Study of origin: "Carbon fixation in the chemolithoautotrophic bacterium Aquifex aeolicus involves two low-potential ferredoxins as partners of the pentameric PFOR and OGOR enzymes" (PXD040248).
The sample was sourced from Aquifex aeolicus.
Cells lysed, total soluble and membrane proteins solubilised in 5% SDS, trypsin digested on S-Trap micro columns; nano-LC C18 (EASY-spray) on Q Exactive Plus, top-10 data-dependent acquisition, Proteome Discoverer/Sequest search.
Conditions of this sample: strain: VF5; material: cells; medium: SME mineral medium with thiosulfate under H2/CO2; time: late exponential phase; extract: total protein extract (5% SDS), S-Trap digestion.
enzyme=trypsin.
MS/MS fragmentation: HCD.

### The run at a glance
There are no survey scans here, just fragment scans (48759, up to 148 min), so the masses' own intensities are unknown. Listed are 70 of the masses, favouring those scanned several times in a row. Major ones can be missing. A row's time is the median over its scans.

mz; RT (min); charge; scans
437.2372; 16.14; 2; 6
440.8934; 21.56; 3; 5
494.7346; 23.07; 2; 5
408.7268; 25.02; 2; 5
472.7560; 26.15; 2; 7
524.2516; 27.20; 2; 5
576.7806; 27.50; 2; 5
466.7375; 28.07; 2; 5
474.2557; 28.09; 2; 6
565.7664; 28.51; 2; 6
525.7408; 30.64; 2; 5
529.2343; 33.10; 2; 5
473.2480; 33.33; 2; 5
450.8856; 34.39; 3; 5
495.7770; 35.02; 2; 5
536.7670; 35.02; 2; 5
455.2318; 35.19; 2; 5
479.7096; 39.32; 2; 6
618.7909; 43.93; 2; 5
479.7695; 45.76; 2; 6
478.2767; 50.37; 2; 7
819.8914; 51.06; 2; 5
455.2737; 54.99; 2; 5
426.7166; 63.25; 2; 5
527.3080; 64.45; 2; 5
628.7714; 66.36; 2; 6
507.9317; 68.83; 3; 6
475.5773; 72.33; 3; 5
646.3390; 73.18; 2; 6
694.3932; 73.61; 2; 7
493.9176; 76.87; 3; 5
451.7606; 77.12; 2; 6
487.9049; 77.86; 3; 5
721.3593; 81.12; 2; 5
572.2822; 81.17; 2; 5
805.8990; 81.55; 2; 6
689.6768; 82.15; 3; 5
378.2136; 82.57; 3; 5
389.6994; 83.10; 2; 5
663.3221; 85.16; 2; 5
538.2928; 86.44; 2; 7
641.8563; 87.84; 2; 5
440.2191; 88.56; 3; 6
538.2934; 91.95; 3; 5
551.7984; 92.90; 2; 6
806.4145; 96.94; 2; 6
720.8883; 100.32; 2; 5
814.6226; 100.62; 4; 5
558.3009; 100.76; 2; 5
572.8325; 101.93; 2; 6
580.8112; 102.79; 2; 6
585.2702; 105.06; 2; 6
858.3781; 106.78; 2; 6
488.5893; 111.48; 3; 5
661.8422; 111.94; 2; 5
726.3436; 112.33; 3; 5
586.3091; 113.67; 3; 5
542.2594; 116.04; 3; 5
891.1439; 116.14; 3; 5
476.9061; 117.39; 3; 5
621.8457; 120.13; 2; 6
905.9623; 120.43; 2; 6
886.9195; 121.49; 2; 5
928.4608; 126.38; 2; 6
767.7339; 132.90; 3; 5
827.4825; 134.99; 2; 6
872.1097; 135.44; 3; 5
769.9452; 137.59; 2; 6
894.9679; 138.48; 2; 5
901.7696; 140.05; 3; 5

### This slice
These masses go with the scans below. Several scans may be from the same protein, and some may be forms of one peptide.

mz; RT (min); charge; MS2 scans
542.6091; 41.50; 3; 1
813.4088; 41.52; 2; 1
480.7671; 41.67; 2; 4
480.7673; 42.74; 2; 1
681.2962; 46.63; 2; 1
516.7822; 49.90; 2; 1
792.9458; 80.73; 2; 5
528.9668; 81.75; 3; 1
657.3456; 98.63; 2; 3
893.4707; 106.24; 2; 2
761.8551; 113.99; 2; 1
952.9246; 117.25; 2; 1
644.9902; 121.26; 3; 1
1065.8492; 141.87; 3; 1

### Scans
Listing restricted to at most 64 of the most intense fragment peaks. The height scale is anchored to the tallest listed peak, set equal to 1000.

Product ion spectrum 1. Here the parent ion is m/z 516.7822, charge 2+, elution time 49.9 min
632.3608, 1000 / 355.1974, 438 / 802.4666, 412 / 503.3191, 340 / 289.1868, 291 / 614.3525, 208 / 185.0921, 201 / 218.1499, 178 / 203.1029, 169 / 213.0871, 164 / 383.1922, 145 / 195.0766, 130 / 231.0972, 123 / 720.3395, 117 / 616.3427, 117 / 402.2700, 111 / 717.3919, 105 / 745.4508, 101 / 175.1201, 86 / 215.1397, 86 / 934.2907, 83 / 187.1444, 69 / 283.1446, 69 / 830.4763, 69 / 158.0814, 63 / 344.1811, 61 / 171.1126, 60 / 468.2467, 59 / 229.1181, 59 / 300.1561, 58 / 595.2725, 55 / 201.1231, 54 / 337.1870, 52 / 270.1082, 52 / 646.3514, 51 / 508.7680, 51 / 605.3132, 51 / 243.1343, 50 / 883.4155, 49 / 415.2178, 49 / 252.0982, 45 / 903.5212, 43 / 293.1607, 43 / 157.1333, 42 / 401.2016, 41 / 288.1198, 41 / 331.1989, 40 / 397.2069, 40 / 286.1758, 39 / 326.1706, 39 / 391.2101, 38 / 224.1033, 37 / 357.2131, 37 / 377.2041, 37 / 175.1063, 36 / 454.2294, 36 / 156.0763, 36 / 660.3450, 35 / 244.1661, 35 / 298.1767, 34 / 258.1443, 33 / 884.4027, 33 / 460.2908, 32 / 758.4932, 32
What it could be:
1) ETGIETIAAK	secure, 99%
From: Metallo-beta-lactamase domain-containing protein (aq_1625, O67548)
Annotation: 171.1126 internal-GI, 187.1444 internal-TI-CO, 201.1231 y2-NH3, 203.1029 a2, 213.0871 b2-H2O, 215.1397 internal-TI, 218.1499 y2, 231.0972 b2, 243.1343 internal-IE, 270.1082 b3-H2O, 286.1758 internal-TIA, 288.1198 b3, 289.1868 y3, 300.1561 internal-GIE, 326.1706 internal-IET-H2O, 344.1811 internal-IET, 357.2131 internal-TIAA, 383.1922 b4-H2O, 401.2016 b4, 402.2700 y4, 415.2178 internal-ETIA, 503.3191 y5, 614.3525 y6-H2O, 632.3608 y6, 745.4508 y7, 802.4666 y8, 903.5212 y9

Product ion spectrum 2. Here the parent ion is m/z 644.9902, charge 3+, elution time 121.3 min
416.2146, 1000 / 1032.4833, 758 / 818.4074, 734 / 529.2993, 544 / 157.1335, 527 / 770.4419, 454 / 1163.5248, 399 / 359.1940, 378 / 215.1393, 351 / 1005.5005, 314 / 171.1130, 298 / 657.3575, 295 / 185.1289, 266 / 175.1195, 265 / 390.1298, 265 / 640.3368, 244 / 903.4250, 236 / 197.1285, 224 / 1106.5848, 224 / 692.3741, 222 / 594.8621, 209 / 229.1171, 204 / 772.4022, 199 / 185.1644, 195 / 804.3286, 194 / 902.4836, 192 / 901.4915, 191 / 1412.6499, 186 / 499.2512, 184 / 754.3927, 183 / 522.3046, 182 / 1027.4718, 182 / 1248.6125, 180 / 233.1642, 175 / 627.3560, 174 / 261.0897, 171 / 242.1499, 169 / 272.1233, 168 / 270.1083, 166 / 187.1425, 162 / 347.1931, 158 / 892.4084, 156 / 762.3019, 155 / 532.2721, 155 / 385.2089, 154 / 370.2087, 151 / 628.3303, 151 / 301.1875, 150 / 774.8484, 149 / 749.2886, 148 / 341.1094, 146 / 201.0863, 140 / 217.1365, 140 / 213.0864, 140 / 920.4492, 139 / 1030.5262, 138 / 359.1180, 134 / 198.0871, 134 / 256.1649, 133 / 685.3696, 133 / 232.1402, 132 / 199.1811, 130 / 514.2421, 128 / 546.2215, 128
What it could be:
1) AVITHYSMEMLQIGPDK	secure, 99%
From: Metallo-beta-lactamase domain-containing protein (aq_1625, O67548)
Annotation: 171.1130 b2, 270.1083 internal-GPD, 359.1940 y3, 416.2146 y4, 522.3046 b5, 529.2993 y5, 640.3368 y6-NH3, 657.3575 y6, 685.3696 b6, 754.3927 b7-H2O, 770.4419 y7, 772.4022 b7, 901.4915 y8, 1030.5262 y9, 1032.4833 b9, 1163.5248 b10

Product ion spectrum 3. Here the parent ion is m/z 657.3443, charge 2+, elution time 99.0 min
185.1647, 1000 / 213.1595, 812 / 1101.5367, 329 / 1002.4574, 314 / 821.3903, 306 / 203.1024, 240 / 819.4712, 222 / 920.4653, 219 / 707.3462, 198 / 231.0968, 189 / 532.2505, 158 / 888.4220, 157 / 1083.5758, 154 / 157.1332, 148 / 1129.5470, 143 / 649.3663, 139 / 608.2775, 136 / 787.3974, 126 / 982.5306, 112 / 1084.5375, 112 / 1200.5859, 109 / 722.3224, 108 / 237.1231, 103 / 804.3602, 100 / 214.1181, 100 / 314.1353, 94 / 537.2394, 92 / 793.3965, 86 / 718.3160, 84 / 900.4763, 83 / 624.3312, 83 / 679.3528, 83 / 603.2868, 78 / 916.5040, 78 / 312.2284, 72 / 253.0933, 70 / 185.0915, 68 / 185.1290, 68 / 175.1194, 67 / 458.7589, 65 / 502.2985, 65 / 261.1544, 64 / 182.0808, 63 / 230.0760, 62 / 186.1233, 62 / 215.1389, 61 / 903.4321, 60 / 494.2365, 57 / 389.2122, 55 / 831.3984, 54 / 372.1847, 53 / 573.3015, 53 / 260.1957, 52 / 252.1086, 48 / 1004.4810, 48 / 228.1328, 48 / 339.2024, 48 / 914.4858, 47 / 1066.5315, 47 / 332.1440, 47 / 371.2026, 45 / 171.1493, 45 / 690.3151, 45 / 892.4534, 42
What it could be:
1) TETYGLFLQNK	probable, 90%
From: Metallo-beta-lactamase domain-containing protein (aq_1625, O67548)
Annotation: 203.1024 a2, 231.0968 b2, 261.1544 y2, 314.1353 b3-H2O, 332.1440 b3, 371.2026 y3-H2O, 372.1847 y3-NH3, 389.2122 y3, 502.2985 y4, 649.3663 y5, 819.4712 y7, 982.5306 y8, 1083.5758 y9

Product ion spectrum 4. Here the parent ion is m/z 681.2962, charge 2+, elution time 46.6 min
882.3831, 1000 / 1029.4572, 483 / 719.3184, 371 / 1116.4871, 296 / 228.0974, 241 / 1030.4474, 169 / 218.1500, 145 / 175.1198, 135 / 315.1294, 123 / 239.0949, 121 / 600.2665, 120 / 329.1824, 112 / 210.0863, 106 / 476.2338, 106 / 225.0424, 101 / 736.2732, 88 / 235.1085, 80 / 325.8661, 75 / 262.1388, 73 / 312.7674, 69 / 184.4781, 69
What it could be:
1) GSTSFYNEEEAK	secure, 99%
From: DNA helicase (helX, O67840)
Annotation: 218.1500 y2, 228.0974 b3-H2O, 235.1085 internal-SF, 315.1294 b4-H2O, 329.1824 y3-H2O, 476.2338 y4, 600.2665 y10-H2O++, 719.3184 y6, 882.3831 y7, 1029.4572 y8, 1116.4871 y9

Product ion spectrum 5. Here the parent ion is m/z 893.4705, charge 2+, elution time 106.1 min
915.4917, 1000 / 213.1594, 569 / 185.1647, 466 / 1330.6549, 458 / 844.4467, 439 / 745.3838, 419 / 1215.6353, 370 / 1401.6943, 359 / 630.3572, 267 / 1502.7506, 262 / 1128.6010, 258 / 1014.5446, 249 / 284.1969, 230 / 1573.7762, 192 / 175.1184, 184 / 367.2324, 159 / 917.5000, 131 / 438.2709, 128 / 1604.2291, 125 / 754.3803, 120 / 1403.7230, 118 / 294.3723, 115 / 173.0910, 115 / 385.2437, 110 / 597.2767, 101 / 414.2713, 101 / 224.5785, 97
What it could be:
1) VLATADSNVAVDNLVER	secure, 99%
From: DNA helicase (helX, O67840)
Annotation: 173.0910 internal-AT, 175.1184 y1, 185.1647 a2, 213.1594 b2, 284.1969 b3, 367.2324 b4-H2O, 385.2437 b4, 438.2709 b5-H2O, 630.3572 y5, 745.3838 y6, 754.3803 b8-H2O, 844.4467 y7, 915.4917 y8, 1014.5446 y9, 1128.6010 y10, 1215.6353 y11, 1330.6549 y12, 1401.6943 y13, 1502.7506 y14, 1573.7762 y15

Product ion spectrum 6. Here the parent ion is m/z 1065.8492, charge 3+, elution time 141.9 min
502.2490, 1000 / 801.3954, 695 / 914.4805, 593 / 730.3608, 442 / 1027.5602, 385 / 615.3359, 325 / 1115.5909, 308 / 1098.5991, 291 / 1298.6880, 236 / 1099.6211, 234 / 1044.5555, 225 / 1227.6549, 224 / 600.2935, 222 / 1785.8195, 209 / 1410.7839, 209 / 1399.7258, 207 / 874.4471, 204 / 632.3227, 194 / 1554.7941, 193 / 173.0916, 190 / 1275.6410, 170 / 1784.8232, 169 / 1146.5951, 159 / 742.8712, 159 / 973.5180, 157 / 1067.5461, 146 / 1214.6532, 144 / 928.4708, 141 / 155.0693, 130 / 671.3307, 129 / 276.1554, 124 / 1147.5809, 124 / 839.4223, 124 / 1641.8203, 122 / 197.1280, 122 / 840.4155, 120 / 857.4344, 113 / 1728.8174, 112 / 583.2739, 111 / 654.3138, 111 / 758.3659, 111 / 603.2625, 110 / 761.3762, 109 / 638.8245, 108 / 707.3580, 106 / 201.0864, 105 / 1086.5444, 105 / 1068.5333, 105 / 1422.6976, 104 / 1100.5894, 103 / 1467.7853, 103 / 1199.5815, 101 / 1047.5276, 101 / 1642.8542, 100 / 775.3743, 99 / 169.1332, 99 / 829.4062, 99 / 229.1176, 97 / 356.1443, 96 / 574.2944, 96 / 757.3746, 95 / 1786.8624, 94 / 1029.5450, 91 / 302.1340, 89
What it could be: unidentified

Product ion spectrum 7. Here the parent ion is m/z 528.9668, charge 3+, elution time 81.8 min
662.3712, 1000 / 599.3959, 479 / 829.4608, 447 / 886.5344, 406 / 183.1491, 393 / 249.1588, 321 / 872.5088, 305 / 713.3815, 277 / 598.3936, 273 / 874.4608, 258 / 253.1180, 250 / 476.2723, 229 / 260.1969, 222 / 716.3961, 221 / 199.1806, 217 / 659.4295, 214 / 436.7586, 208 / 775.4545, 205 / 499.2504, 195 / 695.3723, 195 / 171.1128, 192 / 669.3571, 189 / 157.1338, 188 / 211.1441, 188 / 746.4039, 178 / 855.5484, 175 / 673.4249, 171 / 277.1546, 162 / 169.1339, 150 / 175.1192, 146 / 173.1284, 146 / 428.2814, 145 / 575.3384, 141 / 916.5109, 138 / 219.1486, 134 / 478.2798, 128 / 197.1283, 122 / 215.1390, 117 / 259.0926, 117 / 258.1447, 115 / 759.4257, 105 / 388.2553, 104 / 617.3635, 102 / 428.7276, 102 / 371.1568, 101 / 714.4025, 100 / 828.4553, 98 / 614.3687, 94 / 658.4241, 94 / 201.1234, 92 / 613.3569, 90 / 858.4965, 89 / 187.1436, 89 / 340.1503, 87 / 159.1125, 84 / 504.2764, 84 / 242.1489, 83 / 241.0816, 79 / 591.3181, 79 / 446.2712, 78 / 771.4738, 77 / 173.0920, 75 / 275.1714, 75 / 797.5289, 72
What it could be:
1) LTKPDGTPISVSELK	secure, 99%
From: 3-dehydroquinate synthase homolog (aq_1922, O67751)
Annotation: 187.1436 a2, 197.1283 b2-H2O, 215.1390 b2, 260.1969 y2, 371.1568 internal-PDGT, 436.7586 y8++, 476.2723 y4, 478.2798 y9-H2O++, 575.3384 y5, 662.3712 y6, 695.3723 b7-H2O, 713.3815 b7, 775.4545 y7, 872.5088 y8

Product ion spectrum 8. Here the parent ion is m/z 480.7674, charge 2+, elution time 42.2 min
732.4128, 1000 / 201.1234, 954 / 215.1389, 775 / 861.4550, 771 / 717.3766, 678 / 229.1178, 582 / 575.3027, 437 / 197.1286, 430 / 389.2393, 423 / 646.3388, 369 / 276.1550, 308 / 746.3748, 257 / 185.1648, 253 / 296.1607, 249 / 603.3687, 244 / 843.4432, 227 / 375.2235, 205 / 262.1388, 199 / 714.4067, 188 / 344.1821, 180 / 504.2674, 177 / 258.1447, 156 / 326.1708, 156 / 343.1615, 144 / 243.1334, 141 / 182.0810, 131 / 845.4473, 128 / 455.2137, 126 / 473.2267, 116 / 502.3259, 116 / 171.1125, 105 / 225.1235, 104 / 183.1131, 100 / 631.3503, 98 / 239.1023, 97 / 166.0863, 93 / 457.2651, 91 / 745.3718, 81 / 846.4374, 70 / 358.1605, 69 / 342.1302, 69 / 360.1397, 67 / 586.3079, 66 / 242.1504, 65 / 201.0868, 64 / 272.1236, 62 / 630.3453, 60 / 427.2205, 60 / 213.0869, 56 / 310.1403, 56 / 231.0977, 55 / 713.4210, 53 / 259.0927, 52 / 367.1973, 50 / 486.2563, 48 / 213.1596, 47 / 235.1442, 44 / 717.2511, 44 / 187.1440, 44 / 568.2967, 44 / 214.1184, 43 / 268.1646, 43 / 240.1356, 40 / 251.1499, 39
What it could be:
1) VEETIIEK	secure, 99%
From: 3-dehydroquinate synthase homolog (aq_1922, O67751)
Annotation: 187.1440 internal-TI-CO, 197.1286 internal-TI-H2O, 201.1234 a2, 213.0869 internal-ET-H2O, 215.1389 internal-TI, 225.1235 internal-IE-H2O, 229.1178 b2, 231.0977 internal-ET, 243.1334 internal-IE, 258.1447 y2-H2O, 259.0927 internal-EE, 276.1550 y2, 326.1708 internal-ETI-H2O, 342.1302 internal-EET-H2O, 344.1821 internal-ETI, 358.1605 b3, 360.1397 internal-EET, 389.2393 y3, 457.2651 internal-ETII, 473.2267 internal-EETI, 502.3259 y4, 603.3687 y5, 714.4067 y6-H2O, 732.4128 y6, 843.4432 y7-H2O, 861.4550 y7

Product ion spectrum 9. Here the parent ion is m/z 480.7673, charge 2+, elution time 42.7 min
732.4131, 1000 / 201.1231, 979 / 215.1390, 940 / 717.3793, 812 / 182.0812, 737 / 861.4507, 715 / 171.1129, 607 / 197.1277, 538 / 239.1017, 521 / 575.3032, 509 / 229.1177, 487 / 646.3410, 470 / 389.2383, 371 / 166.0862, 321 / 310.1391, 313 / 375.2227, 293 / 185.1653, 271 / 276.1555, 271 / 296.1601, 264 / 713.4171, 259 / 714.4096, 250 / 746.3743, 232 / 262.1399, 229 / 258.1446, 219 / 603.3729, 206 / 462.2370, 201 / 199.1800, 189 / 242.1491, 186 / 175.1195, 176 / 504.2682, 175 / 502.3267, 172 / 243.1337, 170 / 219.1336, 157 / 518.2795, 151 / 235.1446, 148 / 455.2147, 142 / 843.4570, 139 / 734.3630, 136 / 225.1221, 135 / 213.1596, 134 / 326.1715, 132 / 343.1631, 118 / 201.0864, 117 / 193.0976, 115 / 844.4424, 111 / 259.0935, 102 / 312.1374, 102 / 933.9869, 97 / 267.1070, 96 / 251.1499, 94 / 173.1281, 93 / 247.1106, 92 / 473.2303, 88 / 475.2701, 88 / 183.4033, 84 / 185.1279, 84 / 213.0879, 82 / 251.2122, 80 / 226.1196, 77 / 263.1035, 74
Same precursor as scan 8. Shared peaks include that scan's b2, y2, y3, y4, y5, y6 and y7.
What it could be:
1) VEETIIEK	secure, 99%
From: 3-dehydroquinate synthase homolog (aq_1922, O67751)
Annotation: 201.1231 a2, 229.1177 b2, 258.1446 y2-H2O, 276.1555 y2, 389.2383 y3, 502.3267 y4, 603.3729 y5, 714.4096 y6-H2O, 732.4131 y6, 861.4507 y7

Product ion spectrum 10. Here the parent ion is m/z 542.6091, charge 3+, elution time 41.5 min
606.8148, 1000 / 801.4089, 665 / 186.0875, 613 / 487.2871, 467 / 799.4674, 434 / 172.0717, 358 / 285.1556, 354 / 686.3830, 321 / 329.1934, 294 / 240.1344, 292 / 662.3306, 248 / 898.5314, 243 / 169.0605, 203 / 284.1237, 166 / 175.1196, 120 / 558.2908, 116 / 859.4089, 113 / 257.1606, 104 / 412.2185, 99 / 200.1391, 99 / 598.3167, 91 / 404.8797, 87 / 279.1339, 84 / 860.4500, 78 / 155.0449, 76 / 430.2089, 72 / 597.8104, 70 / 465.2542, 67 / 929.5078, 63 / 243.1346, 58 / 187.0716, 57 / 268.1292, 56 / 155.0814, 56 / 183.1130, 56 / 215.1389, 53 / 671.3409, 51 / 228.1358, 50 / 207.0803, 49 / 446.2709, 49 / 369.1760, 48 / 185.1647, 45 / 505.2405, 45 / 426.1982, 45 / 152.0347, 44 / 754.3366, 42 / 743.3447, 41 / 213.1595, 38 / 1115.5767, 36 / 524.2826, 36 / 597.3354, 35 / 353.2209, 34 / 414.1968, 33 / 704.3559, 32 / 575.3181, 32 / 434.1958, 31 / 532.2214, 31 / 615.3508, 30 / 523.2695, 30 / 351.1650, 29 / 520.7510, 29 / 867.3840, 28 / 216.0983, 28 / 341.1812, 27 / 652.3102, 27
What it could be:
1) GNIEPGEKPEETAVR	secure, 99%
From: AP4A hydrolase (apfA, O66548)
Annotation: 155.0449 b2-NH3, 155.0814 internal-PG, 169.0605 internal-GE-H2O, 172.0717 b2, 175.1196 y1, 187.0716 internal-GE, 200.1391 internal-NI-CO, 215.1389 internal-IE-CO, 228.1358 internal-NI, 243.1346 internal-IE, 257.1606 a3, 268.1292 b3-NH3, 284.1237 internal-EPG, 285.1556 b3, 412.2185 internal-PGEK, 414.1968 b4, 446.2709 y4, 465.2542 y8++, 558.2908 y10++, 575.3181 y5, 597.8104 y11-H2O++, 598.3167 y11-H2O++ M+1, 606.8148 y11++, 662.3306 y12-H2O++, 671.3409 y12++, 704.3559 y6, 801.4089 y7, 929.5078 y8, 1115.5767 y10
Probably co-isolated: GQVLAQPGSVK, 2+, precursor 542.31. Ions: 186.0875 b2, 487.2871 y5, 597.3354 b6, 615.3508 y6, 686.3830 y7, 799.4674 y8, 898.5314 y9

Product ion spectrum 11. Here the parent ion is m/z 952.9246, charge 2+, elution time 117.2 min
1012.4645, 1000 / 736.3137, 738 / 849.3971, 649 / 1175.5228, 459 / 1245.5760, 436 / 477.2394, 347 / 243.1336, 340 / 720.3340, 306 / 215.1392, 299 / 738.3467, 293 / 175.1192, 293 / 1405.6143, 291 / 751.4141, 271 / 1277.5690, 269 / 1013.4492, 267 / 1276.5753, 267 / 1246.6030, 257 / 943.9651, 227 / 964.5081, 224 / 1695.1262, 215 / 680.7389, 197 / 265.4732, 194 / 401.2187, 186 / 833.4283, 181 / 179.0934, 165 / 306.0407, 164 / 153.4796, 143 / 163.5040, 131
What it could be: not identified

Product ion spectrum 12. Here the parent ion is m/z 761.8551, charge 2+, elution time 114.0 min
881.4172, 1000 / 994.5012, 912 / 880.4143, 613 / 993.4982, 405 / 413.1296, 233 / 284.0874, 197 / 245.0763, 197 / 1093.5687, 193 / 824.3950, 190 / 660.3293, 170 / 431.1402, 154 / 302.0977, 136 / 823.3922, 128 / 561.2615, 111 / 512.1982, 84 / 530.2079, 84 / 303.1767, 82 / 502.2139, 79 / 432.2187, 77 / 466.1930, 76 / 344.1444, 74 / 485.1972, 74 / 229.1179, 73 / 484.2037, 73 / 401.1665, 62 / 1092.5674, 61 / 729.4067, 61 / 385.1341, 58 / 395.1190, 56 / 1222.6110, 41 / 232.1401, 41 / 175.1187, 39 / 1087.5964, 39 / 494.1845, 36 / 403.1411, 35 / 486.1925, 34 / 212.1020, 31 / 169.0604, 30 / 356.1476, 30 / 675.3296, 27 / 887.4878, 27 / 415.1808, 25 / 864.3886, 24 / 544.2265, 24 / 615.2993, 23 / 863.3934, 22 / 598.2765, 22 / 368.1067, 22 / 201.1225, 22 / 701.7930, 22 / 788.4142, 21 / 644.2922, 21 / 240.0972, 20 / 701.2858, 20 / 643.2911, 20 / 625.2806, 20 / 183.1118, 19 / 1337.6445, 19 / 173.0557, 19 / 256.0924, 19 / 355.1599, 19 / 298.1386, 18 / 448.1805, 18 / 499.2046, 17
What it could be:
1) EGDEVLGYVEEAGR	secure, 99%
From: 3-dehydroquinate synthase homolog (aq_1922, O67751)
Annotation: 169.0604 b2-H2O, 173.0557 internal-GD, 175.1187 y1, 201.1225 internal-EV-CO, 229.1179 internal-EV, 232.1401 y2, 245.0763 internal-DE, 284.0874 b3-H2O, 302.0977 b3, 303.1767 y3, 344.1444 internal-DEV, 401.1665 internal-GDEV, 413.1296 b4-H2O, 431.1402 b4, 432.2187 y4, 502.2139 a5, 512.1982 b5-H2O, 530.2079 b5, 561.2615 y5, 615.2993 a6, 625.2806 b6-H2O, 643.2911 b6, 660.3293 y6, 823.3922 y7, 880.4143 y8, 993.4982 y9, 1092.5674 y10

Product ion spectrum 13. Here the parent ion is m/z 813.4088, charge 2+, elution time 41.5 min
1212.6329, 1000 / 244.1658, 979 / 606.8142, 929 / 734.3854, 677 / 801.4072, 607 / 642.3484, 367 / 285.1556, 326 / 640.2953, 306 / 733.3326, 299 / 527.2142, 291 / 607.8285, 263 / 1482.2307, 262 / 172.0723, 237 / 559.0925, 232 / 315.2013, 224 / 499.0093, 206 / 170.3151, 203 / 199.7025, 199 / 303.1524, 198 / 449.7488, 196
The same neutral mass as scan 10, in a different charge state and at about the same time. Shared peaks include that scan's b2, b3, y7 and y11++.
What it could be:
1) GNIEPGEKPEETAVR	probable, 90%
From: AP4A hydrolase (apfA, O66548)
Annotation: 172.0723 b2, 285.1556 b3, 606.8142 y11++, 801.4072 y7, 1212.6329 y11

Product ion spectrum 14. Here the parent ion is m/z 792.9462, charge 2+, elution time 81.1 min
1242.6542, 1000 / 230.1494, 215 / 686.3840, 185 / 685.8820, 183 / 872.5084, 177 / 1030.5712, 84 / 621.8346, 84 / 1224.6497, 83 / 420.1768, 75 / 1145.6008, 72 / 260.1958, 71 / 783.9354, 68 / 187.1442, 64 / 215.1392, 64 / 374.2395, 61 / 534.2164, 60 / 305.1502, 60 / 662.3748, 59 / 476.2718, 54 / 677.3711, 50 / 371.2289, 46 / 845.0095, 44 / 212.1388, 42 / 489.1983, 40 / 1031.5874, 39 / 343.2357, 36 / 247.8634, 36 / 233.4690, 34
The same neutral mass as scan 7, in a different charge state. The peaks in common include that scan's b2, y2, y4, y6 and y8.
What it could be:
1) LTKPDGTPISVSELK	secure, 99%
From: 3-dehydroquinate synthase homolog (aq_1922, O67751)
Annotation: 187.1442 a2, 212.1388 internal-TK-H2O, 215.1392 b2, 230.1494 internal-TK, 260.1958 y2, 343.2357 b3, 371.2289 y3-H2O, 476.2718 y4, 621.8346 y12++, 662.3748 y6, 677.3711 y13-NH3++, 685.8820 y13++, 686.3840 y13++ M+1, 783.9354 precursor-H2O++, 872.5084 y8, 1030.5712 y10, 1145.6008 y11, 1224.6497 y12-H2O, 1242.6542 y12

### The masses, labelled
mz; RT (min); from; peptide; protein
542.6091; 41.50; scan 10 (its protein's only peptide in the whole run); GNIEPGEKPEETAVR; apfA (rests on one peptide)
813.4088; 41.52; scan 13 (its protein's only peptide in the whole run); GNIEPGEKPEETAVR; apfA (rests on one peptide)
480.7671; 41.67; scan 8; VEETIIEK; aq_1922
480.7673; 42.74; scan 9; VEETIIEK; aq_1922
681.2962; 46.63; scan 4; GSTSFYNEEEAK; helX
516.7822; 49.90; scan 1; ETGIETIAAK; Metallo-beta-lactamase domain-containing protein (O67548)
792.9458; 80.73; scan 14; LTKPDGTPISVSELK; aq_1922
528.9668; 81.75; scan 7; LTKPDGTPISVSELK; aq_1922
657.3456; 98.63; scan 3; TETYGLFLQNK; Metallo-beta-lactamase domain-containing protein (O67548)
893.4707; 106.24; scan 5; VLATADSNVAVDNLVER; helX
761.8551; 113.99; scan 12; EGDEVLGYVEEAGR; aq_1922
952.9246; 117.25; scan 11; unassigned; -
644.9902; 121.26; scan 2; AVITHYSMEMLQIGPDK; Metallo-beta-lactamase domain-containing protein (O67548)
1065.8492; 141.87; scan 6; unassigned; -

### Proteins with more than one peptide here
- Scans 1, 2 and 3: 3 peptides of Metallo-beta-lactamase domain-containing protein (aq_1625, O67548). These scans cover residues 142-152, 209-225 and 233-242 of its 249 residues.
- Scans 4 and 5: 2 peptides of DNA helicase (helX, O67840). These scans cover residues 95-111 and 398-409 of its 530 residues.
- Scans 7, 8, 9, 12 and 14: 3 peptides of 3-dehydroquinate synthase homolog (aq_1922, O67751). These scans cover residues 290-318 and 324-331 of its 331 residues.